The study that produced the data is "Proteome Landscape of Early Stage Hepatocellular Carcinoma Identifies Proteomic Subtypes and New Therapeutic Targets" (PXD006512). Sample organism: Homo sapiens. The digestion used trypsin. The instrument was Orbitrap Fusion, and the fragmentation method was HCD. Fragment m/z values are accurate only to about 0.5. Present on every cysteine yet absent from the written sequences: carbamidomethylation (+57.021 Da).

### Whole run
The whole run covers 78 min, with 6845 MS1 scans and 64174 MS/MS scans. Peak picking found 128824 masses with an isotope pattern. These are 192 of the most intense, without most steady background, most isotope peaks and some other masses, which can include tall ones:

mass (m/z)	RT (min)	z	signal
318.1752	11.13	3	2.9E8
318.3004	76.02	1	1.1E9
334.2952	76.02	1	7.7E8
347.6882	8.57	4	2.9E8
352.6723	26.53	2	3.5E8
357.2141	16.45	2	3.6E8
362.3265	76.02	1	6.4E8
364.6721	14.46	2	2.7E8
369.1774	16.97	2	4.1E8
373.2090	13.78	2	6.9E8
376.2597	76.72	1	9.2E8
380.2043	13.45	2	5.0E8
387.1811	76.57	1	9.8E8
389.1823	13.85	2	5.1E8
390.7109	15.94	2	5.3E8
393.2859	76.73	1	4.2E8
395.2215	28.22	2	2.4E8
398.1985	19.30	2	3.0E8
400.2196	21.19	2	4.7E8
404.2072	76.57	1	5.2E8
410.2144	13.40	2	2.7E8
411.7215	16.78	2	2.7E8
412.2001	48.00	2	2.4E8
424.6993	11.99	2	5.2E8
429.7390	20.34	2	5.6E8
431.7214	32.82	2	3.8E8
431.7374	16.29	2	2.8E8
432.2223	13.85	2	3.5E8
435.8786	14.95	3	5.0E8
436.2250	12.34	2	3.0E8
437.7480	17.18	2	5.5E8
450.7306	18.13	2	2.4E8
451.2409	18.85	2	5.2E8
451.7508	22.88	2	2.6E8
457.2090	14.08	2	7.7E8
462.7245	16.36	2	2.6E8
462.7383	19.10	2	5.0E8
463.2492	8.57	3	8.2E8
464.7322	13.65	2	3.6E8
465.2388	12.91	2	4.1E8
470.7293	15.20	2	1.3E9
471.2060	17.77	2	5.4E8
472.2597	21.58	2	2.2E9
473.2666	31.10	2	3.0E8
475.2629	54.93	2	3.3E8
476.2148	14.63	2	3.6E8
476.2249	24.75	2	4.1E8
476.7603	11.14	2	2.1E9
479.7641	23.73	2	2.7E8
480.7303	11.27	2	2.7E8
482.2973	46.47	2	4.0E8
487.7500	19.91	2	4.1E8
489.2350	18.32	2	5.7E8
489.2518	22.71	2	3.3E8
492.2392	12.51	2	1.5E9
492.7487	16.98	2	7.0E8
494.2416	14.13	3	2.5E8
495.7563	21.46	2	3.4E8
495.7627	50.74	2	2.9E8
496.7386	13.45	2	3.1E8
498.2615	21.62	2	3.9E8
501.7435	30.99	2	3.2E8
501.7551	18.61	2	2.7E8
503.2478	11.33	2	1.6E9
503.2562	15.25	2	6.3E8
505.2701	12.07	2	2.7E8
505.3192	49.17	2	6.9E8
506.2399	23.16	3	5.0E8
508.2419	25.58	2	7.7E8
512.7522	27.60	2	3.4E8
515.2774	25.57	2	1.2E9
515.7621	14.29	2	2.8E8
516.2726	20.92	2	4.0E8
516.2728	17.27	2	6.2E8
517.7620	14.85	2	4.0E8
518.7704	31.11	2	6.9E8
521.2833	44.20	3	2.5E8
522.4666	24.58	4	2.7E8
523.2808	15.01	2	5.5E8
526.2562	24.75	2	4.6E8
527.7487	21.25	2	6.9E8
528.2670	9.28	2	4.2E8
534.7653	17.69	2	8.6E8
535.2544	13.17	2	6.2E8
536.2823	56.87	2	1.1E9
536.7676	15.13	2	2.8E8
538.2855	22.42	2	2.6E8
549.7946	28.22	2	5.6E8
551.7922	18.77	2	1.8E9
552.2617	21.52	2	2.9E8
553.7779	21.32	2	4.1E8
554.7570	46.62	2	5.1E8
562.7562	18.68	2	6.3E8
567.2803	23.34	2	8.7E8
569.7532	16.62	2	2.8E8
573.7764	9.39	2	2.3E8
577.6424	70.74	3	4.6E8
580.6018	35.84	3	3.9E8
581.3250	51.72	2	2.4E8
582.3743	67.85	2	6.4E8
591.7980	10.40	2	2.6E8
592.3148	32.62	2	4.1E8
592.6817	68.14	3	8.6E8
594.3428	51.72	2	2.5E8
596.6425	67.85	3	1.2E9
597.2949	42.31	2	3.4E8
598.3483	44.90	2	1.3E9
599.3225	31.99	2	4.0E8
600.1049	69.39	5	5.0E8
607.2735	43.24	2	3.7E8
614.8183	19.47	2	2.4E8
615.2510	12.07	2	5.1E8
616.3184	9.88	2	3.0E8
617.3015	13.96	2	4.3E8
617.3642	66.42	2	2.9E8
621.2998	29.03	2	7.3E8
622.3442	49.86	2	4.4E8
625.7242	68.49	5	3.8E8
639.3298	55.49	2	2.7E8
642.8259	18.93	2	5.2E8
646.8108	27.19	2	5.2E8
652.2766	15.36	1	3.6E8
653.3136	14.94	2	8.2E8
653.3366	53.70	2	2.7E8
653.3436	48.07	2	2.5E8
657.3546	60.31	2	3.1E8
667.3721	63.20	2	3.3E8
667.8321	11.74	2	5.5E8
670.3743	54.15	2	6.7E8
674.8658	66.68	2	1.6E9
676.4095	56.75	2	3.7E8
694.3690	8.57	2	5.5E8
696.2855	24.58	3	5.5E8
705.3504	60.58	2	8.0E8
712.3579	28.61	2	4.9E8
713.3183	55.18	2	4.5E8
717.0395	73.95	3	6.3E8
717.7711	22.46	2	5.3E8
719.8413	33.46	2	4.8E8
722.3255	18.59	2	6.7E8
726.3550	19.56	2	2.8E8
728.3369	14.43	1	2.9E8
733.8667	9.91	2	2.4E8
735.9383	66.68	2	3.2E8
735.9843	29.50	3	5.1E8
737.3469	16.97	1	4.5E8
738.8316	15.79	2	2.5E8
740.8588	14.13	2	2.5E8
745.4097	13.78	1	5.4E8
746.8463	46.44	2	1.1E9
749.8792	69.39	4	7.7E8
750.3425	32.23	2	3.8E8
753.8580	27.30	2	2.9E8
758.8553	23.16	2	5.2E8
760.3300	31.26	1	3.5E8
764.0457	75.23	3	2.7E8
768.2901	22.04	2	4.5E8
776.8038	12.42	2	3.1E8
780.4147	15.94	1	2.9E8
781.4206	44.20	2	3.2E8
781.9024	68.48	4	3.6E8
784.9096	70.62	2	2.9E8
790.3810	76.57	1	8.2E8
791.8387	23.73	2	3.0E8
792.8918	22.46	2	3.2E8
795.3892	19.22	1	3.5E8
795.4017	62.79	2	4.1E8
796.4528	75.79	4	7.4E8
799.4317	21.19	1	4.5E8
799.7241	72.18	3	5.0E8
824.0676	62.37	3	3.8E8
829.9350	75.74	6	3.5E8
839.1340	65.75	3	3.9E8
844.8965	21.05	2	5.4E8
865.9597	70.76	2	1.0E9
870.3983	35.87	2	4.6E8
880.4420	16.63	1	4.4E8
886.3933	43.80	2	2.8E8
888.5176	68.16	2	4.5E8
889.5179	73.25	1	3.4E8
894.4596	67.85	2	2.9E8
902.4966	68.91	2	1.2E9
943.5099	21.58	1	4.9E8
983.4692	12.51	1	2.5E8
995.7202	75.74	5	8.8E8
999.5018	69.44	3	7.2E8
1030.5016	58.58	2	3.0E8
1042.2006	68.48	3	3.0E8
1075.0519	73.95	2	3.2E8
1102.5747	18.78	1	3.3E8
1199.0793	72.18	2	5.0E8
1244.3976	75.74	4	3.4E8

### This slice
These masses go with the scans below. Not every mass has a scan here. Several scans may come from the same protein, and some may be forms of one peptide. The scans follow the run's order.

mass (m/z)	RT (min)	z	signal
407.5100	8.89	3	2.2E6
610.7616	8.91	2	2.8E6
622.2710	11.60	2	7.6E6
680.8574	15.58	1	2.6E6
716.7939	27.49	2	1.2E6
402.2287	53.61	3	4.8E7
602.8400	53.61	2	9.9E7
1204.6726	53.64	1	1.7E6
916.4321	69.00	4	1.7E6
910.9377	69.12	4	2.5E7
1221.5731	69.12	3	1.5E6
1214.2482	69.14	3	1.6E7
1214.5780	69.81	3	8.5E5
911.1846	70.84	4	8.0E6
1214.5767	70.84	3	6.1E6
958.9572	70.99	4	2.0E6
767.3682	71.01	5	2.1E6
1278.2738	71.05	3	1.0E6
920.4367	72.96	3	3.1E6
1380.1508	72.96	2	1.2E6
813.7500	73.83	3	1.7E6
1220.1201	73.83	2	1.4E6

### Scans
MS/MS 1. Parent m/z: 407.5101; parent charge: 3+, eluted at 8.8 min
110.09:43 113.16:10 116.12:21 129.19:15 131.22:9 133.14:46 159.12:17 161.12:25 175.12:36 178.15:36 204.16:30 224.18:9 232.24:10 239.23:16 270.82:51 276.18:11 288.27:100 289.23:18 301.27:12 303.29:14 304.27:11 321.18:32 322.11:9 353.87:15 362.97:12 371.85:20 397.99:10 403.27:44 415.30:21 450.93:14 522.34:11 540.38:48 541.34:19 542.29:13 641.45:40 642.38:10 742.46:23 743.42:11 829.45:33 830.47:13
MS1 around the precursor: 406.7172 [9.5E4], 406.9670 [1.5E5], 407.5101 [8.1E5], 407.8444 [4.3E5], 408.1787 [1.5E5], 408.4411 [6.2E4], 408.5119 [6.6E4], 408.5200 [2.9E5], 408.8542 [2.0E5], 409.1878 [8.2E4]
Top candidate: CCASTTHDLR (confident)
Peak assignments:
175.12 y1
288.27 y2
403.27 y3
540.38 y4
270.82 y4++
641.45 y5
742.46 y6
371.85 y6++
829.45 y7
415.30 y7++
450.93 y8++
133.14 a1
321.18 b2 or y5++
110.09 immonium H
541.34 y4 isotope
642.38 y5 isotope
743.42 y6 isotope
830.47 y7 isotope

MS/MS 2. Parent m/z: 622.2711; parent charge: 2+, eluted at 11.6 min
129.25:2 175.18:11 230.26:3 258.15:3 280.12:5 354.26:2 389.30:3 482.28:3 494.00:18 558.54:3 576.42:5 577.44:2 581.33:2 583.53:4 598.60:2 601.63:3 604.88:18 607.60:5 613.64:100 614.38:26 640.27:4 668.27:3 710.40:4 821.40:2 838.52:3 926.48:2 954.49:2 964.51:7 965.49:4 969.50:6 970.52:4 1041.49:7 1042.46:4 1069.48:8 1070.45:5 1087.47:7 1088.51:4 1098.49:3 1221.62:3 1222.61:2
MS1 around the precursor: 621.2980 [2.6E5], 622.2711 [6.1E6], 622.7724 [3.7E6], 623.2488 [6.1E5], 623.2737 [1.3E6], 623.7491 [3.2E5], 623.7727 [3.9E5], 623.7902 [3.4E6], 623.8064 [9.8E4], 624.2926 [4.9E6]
Top candidate: no peptide assigned

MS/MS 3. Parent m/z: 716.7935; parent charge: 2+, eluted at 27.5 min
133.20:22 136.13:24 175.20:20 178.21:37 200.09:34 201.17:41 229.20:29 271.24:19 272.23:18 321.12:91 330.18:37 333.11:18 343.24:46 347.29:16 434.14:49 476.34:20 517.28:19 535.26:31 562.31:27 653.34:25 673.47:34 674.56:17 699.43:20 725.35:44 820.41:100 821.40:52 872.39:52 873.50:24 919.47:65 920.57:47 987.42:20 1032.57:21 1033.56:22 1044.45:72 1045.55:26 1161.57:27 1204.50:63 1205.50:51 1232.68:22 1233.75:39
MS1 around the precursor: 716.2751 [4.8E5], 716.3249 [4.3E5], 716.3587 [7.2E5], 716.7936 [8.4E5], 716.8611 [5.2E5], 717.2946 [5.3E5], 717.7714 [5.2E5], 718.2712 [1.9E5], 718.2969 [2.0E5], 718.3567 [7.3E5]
Top candidate: VECGDFYNTGDR (confident)
Peak assignments:
175.20 y1
347.29 y3
562.31 y5
725.35 y6
872.39 y7
987.42 y8
1044.45 y9
1204.50 y10
229.20 b2
330.18 y3-NH3
201.17 a2
136.13 immonium Y
873.50 y7 isotope
1045.55 y9 isotope
1205.50 y10 isotope

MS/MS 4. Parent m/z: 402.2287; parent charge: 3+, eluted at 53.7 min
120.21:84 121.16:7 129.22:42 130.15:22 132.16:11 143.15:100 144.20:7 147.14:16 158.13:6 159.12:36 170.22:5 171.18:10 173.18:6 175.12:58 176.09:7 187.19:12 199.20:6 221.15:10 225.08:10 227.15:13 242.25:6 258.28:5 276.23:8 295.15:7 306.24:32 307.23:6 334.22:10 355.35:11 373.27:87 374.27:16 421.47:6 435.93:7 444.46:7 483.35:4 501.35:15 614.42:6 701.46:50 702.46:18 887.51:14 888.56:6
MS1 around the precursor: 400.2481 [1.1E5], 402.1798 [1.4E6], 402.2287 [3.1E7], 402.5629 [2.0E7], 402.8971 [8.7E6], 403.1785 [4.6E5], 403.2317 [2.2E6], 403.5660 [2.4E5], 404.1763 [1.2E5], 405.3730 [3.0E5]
Top candidate: GLFWSLKPEK (confident)
Peak assignments:
147.14 y1
276.23 y2
373.27 y3
187.19 y3++
501.35 y4
614.42 y5
701.46 y6
887.51 y7
444.46 y7++
171.18 b2
129.22 y1-H2O
258.28 y2-H2O
483.35 y4-H2O
143.15 a2
120.21 immonium F
159.12 immonium W
374.27 y3 isotope
702.46 y6 isotope
888.56 y7 isotope

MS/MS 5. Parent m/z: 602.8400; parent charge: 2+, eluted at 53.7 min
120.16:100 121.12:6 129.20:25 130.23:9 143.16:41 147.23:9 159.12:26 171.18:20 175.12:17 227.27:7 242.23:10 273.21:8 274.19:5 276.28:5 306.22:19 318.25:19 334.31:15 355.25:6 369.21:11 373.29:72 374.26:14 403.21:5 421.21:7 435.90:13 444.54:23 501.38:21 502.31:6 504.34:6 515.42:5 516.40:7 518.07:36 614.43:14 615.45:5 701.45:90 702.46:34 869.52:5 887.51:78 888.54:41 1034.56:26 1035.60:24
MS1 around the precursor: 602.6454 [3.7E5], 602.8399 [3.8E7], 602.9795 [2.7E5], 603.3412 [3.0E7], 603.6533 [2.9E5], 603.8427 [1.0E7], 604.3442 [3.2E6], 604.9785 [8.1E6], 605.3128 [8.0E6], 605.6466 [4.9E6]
Same neutral mass as scan 4, at another charge and at about the same time. Shared peaks include that scan's y1, y2, y3, y4, y5, y6, y7 and y7++.
Top candidate: GLFWSLKPEK (confident)
Peak assignments:
147.23 y1
276.28 y2
373.29 y3
501.38 y4
614.43 y5
701.45 y6
887.51 y7
444.54 y7++
1034.56 y8
518.07 y8++
171.18 b2
318.25 b3
504.34 b4
129.20 y1-H2O
355.25 y3-H2O
869.52 y7-H2O
143.16 a2
120.16 immonium F
159.12 immonium W
374.26 y3 isotope
502.31 y4 isotope
615.45 y5 isotope
702.46 y6 isotope
888.54 y7 isotope

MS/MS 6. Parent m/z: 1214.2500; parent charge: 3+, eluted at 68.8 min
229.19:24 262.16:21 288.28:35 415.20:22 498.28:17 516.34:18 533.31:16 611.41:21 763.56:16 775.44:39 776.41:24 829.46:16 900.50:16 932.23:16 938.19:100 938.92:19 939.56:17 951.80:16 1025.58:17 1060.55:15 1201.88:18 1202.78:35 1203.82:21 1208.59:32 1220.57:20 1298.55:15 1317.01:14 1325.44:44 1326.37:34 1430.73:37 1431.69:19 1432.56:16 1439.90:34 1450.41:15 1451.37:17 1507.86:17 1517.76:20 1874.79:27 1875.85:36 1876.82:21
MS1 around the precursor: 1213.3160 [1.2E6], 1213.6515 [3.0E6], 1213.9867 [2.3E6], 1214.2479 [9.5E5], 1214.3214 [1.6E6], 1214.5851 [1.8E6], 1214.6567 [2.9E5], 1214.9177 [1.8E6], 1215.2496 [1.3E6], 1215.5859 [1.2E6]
Top candidate: NNWTLLSYPGAGHLIEPPYSPLCCASTTHDLR (fairly confident)
Peak assignments:
288.28 y2
900.50 y8
1060.55 y9
1220.57 y10
1430.73 y12
1517.76 y13
1874.79 y16
938.19 y16++
1325.44 y24++
229.19 b2
415.20 b3
516.34 b4
498.28 b4-H2O
611.41 b5-H2O
1507.86 b14-NH3
829.46 y7 or b7
1450.41 y26++ or b26++
1208.59 parent-H2O+++
1431.69 y12 isotope
1875.85 y16 isotope

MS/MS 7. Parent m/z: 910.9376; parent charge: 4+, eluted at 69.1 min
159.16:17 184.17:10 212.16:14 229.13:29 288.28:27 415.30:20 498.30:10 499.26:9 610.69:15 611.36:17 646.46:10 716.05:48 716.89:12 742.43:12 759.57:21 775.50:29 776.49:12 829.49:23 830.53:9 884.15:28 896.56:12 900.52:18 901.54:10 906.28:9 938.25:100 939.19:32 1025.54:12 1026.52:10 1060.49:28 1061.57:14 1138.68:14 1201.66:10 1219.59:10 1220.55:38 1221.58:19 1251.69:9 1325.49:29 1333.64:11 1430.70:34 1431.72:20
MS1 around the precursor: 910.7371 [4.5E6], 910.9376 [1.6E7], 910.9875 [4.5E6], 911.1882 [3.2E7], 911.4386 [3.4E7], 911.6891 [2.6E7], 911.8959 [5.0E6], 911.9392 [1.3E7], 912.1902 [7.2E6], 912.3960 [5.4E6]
Same neutral mass as scan 6, in a different charge state and at about the same time. Recurring here: that scan's b2, y2, y8, y9, y10, y12 and y24++.
Top candidate: NNWTLLSYPGAGHLIEPPYSPLCCASTTHDLR (fairly confident)
Peak assignments:
288.28 y2
900.52 y8
1060.49 y9
1220.55 y10
1333.64 y11
1430.70 y12
716.05 y12++
759.57 y13++
1325.49 y24++
1138.68 y30+++
229.13 b2
212.16 b2-NH3
498.30 b4-H2O
611.36 b5-H2O
415.30 b3 or y7++
742.43 y6 or b6
829.49 y7 or b7
884.15 b16++ or y24+++
938.25 y16++ or y25+++
159.16 immonium W
901.54 y8 isotope
1061.57 y9 isotope
1221.58 y10 isotope
1431.72 y12 isotope

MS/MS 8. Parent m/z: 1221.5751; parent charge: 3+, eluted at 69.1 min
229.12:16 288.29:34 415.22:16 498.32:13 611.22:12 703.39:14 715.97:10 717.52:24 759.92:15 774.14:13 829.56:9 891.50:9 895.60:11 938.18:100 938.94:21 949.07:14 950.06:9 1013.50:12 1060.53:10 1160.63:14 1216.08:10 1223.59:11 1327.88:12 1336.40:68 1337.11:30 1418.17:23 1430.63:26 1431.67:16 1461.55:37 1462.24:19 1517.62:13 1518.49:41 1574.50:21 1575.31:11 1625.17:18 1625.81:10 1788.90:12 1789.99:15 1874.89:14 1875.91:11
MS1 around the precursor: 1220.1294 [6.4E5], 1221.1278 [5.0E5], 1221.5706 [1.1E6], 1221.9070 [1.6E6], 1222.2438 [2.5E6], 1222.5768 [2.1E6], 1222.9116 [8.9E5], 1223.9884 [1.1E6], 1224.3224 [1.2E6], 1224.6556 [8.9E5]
Top candidate: NNWTLLSYPGAGHLIEPPYSPLCCASTTHDLR and a sodium ion in place of a proton (+21.982 Da), position not fixed by the fragments (tentative)
Peak assignments:
288.29 y2
1060.53 y9
1430.63 y12
715.97 y12++
1517.62 y13
1874.89 y16
938.18 y16++
1013.50 y17++
1223.59 y21++
1336.40 y24++
891.50 y24+++
1574.50 y28++
1625.17 y29++
229.12 b2
415.22 b3
1788.90 b16
498.32 b4-H2O
611.22 b5-H2O or y10++
829.56 y7 or b7
1461.55 y26++ or b26++
1431.67 y12 isotope
1789.99 b16 isotope
1875.91 y16 isotope

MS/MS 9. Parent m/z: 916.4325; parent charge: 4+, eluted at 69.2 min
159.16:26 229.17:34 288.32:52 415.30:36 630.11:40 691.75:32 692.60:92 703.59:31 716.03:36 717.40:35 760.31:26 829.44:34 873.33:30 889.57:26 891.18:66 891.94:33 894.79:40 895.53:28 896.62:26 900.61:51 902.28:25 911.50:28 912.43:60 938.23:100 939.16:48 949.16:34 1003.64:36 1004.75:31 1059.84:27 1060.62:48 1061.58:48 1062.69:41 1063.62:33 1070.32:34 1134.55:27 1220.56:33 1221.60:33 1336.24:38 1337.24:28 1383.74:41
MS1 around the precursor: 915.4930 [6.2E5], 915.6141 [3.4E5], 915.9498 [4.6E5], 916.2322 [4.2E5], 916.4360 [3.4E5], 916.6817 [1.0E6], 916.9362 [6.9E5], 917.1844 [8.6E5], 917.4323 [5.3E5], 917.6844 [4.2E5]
Top candidate: NNWTLLSYPGAGHLIEPPYSPLCCASTTHDLR and a sodium ion in place of a proton (+21.982 Da), position not fixed by the fragments (tentative)
Peak assignments:
288.32 y2
900.61 y8
1060.62 y9
1220.56 y10
716.03 y12++
889.57 y15++
938.23 y16++
1070.32 y18++
1336.24 y24++
891.18 y24+++
229.17 b2
415.30 b3
829.44 y7 or b7
912.43 parent-H2O++++
159.16 immonium W

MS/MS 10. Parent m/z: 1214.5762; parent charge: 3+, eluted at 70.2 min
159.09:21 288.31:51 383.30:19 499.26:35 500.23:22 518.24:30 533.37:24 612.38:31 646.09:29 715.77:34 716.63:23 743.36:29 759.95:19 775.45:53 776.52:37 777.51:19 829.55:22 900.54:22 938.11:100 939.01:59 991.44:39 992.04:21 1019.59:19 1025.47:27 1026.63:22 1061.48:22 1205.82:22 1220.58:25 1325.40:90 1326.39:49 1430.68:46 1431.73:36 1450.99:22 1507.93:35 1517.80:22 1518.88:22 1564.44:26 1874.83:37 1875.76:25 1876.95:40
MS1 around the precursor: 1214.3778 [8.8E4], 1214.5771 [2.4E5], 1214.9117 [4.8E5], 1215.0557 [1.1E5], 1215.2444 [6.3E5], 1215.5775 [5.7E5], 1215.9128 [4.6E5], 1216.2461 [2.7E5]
Relative to scan 6, the neutral mass is about 0.98 Da heavier. Recurring here: scan 6's y2, y8, y10, y12, y13, y16, y16++ and y24++.
Top candidate: NN[Deamidated]WTLLSYPGAGHLIEPPYSPLCCASTTHDLR (leaning); or N[Deamidated]NWTLLSYPGAGHLIEPPYSPLCCASTTHDLR (doubtful)
Peak assignments (best match):
288.31 y2
829.55 y7
900.54 y8
1220.58 y10
1430.68 y12
715.77 y12++
1517.80 y13
1874.83 y16
938.11 y16++
1325.40 y24++
743.36 b6
1450.99 b26++
499.26 b4-H2O
612.38 b5-H2O
159.09 immonium W
1431.73 y12 isotope
1518.88 y13 isotope
1875.76 y16 isotope

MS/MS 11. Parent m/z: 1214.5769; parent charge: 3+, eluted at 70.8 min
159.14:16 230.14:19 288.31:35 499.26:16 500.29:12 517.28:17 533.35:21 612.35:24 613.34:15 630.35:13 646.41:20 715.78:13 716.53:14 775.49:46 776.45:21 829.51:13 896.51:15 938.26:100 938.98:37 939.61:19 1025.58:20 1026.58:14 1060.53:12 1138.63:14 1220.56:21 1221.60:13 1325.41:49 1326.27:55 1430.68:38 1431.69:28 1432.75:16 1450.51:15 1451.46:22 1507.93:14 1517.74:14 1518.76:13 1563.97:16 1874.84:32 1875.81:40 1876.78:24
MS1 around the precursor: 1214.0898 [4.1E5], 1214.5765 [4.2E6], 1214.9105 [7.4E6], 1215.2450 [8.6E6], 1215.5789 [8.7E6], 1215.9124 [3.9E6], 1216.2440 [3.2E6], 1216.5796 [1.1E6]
Relative to scan 6, the neutral mass is about 0.98 Da heavier. Recurring here: that scan's y2, y9, y10, y12, y13, y16 and y24++.
Top candidate: NN[Deamidated]WTLLSYPGAGHLIEPPYSPLCCASTTHDLR (leaning); or N[Deamidated]NWTLLSYPGAGHLIEPPYSPLCCASTTHDLR (doubtful)
Peak assignments (best match):
288.31 y2
829.51 y7
1060.53 y9
1220.56 y10
1430.68 y12
715.78 y12++
1517.74 y13
1874.84 y16
1325.41 y24++
1450.51 y26++
1138.63 y30+++
230.14 b2
517.28 b4
630.35 b5
499.26 b4-H2O
612.35 b5-H2O
938.26 y16++ or y25+++
159.14 immonium W
1221.60 y10 isotope
1431.69 y12 isotope
1518.76 y13 isotope
1875.81 y16 isotope

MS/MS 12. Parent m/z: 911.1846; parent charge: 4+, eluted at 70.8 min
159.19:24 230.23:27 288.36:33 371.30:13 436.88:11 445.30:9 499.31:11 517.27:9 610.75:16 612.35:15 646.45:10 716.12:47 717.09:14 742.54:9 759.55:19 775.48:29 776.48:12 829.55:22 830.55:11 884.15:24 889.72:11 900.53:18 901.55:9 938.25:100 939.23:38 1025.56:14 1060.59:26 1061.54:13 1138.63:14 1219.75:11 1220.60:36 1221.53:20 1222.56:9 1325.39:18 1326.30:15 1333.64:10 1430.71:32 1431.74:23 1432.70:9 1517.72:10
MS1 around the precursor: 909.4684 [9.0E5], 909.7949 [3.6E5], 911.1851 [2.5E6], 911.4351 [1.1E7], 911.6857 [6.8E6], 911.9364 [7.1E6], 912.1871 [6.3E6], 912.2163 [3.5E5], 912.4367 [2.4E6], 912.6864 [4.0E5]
Compared with scan 6, the neutral mass is about 0.98 Da heavier. The peaks in common include scan 6's y2, y8, y9, y10, y12, y13, y16++ and y24++.
Top candidate: N[Deamidated]NWTLLSYPGAGHLIEPPYSPLCCASTTHDLR (tentative); or NN[Deamidated]WTLLSYPGAGHLIEPPYSPLCCASTTHDLR (doubtful)
Peak assignments (best match):
288.36 y2
742.54 y6
829.55 y7
900.53 y8
1060.59 y9
1220.60 y10
1333.64 y11
1430.71 y12
716.12 y12++
1517.72 y13
759.55 y13++
889.72 y15++
938.25 y16++
1325.39 y24++
884.15 y24+++
1138.63 y30+++
230.23 b2
517.27 b4
499.31 b4-H2O
612.35 b5-H2O
159.19 immonium W
901.55 y8 isotope
1061.54 y9 isotope
1221.53 y10 isotope
1431.74 y12 isotope

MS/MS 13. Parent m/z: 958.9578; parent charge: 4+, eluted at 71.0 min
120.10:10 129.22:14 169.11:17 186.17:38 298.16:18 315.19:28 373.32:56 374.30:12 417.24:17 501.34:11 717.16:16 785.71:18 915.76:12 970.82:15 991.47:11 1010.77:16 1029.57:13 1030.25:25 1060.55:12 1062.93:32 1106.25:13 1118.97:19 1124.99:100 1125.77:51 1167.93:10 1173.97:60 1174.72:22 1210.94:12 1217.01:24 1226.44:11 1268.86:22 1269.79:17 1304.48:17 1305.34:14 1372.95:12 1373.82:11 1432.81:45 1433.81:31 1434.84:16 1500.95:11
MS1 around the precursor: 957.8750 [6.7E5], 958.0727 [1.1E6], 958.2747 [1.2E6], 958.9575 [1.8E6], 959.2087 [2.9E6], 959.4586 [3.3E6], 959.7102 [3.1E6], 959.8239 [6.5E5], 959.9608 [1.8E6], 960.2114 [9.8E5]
Top candidate: ANEFGEVDLNHASSLGGDYMGVHPMGLFWSLKPEK (fairly confident)
Peak assignments:
373.32 y3
501.34 y4
1432.81 y12
717.16 y12++
785.71 y13++
1010.77 y17++
1268.86 y23++
1304.48 y24++
1372.95 y25++
915.76 y25+++
991.47 y27+++
1029.57 y28+++
1062.93 y29+++
1173.97 y32+++
186.17 b2
315.19 b3
1226.44 b11
129.22 y1-H2O
169.11 b2-NH3
298.16 b3-NH3
1124.99 y20++ or y31+++
1217.01 y33+++ or y22-NH3++
120.10 immonium F
374.30 y3 isotope
1433.81 y12 isotope

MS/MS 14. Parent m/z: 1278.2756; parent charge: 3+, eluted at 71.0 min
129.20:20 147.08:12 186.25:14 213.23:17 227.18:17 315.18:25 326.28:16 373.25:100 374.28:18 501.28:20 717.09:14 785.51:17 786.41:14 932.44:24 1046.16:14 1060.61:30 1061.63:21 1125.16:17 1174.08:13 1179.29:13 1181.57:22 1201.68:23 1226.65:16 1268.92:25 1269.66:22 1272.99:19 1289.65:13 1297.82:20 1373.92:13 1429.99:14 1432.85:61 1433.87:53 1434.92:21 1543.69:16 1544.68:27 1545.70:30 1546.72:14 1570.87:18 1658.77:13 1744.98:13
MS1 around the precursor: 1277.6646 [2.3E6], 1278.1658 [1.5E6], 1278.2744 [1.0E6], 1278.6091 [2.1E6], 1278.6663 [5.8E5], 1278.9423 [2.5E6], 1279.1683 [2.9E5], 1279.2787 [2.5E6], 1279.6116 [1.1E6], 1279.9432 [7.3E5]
Same neutral mass as scan 13, in a different charge state and at about the same time. Shared peaks include that scan's b2, b3, b11, y3, y12, y12++, y13++ and y23++.
Top candidate: ANEFGEVDLNHASSLGGDYMGVHPMGLFWSLKPEK (fairly confident)
Peak assignments:
147.08 y1
373.25 y3
1432.85 y12
717.09 y12++
785.51 y13++
1125.16 y20++
1181.57 y21++
1268.92 y23++
1429.99 y26++
1543.69 y28++
186.25 b2
315.18 b3
1226.65 b11
129.20 y1-H2O
1269.66 a12
501.28 y4 or b5-H2O
374.28 y3 isotope
1433.87 y12 isotope

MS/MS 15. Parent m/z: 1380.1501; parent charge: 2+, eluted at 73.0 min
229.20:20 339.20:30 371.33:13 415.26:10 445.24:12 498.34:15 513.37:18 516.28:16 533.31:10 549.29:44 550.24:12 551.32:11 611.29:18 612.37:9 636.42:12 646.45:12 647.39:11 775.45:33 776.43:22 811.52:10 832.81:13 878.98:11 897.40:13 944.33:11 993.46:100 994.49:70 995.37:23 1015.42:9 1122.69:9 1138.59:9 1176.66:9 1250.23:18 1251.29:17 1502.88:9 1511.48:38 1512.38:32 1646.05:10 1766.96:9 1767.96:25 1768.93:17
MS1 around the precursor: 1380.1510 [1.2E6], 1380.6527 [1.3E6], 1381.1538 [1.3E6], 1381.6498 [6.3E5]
Compared with scan 7, the neutral mass is about 881.44 Da lighter. The peaks in common include scan 7's b2. Shifted by that mass: scan 7's y10 to 339.20 (y2 here), y12 to 549.29 (y4 here).
Top candidate: NNWTLLSYPGAGHLIEPPYSPLCC (fairly confident)
Peak assignments:
339.20 y2
549.29 y4
636.42 y5
993.46 y8
1767.96 y16
229.20 b2
415.26 b3
516.28 b4
1766.96 b16
498.34 b4-H2O
611.29 b5-H2O
811.52 b7-H2O
1122.69 y9 or y20++
550.24 y4 isotope
994.49 y8 isotope
1768.93 y16 isotope

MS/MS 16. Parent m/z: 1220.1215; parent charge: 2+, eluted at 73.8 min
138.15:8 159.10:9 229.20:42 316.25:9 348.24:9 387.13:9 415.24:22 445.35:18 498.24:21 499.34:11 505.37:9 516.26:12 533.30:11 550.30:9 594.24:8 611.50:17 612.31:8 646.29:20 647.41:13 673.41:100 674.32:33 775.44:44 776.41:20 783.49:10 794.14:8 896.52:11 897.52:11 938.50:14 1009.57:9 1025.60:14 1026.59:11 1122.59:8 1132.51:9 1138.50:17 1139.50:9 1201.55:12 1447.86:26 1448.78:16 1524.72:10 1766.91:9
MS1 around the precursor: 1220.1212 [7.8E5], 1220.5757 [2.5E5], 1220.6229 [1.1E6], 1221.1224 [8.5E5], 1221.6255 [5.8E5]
Against scan 15, this peptide measures about 320.06 Da lighter. The peaks in common include scan 15's b3, b4 and b16. Shifted by that mass: that scan's y4 to 229.20 (y2 here), y5 to 316.25 (y3 here), y8 to 673.41 (y6 here), y16 to 1447.86 (y14 here).
Top candidate: NNWTLLSYPGAGHLIEPPYSPL (fairly confident)
Peak assignments:
229.20 y2
316.25 y3
673.41 y6
1447.86 y14
415.24 b3
516.26 b4
1524.72 b14
1766.91 b16
498.24 b4-H2O
387.13 a3
159.10 immonium W
674.32 y6 isotope
1448.78 y14 isotope

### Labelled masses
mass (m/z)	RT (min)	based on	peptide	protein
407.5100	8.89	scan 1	CCASTTHDLR	BAAT
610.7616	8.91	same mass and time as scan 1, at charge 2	CCASTTHDLR	BAAT
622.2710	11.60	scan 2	unknown	-
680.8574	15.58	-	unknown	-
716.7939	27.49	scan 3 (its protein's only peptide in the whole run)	VECGDFYNTGDR	ACSM1 (rests on one peptide)
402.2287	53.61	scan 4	GLFWSLKPEK	BAAT
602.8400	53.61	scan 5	GLFWSLKPEK	BAAT
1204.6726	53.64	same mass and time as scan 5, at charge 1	GLFWSLKPEK	BAAT
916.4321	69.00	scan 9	NNWTLLSYPGAGHLIEPPYSPLCCASTTHDLR + a sodium ion in place of a proton (+21.982 Da) (site open) (only a guess)	BAAT, if the peptide is right
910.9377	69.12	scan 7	NNWTLLSYPGAGHLIEPPYSPLCCASTTHDLR	BAAT
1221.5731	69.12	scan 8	NNWTLLSYPGAGHLIEPPYSPLCCASTTHDLR and a sodium ion in place of a proton (+21.982 Da), position not fixed by the fragments (only a guess)	BAAT, if the peptide is right
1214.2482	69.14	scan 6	NNWTLLSYPGAGHLIEPPYSPLCCASTTHDLR	BAAT
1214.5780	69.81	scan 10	NN[Deamidated]WTLLSYPGAGHLIEPPYSPLCCASTTHDLR (site uncertain)	BAAT
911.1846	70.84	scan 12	N[Deamidated]NWTLLSYPGAGHLIEPPYSPLCCASTTHDLR (site uncertain)	BAAT
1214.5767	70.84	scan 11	NN[Deamidated]WTLLSYPGAGHLIEPPYSPLCCASTTHDLR (site uncertain)	BAAT
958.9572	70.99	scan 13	ANEFGEVDLNHASSLGGDYMGVHPMGLFWSLKPEK	BAAT
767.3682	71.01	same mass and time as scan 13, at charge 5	ANEFGEVDLNHASSLGGDYMGVHPMGLFWSLKPEK	BAAT
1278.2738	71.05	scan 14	ANEFGEVDLNHASSLGGDYMGVHPMGLFWSLKPEK	BAAT
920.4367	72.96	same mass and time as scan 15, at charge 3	NNWTLLSYPGAGHLIEPPYSPLCC	BAAT
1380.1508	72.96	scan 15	NNWTLLSYPGAGHLIEPPYSPLCC	BAAT
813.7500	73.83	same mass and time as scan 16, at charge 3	NNWTLLSYPGAGHLIEPPYSPL	BAAT
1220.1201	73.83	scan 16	NNWTLLSYPGAGHLIEPPYSPL	BAAT

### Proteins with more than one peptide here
- Scans 1, 4, 5, 6, 7, 10, 11, 12, 13, 14, 15 and 16: 6 peptides of Bile acid-CoA:amino acid N-acyltransferase (BAAT, Q14032). These scans cover residues 52-86 and 350-381 of its 418 residues. Scans 8 and 9 may belong here too.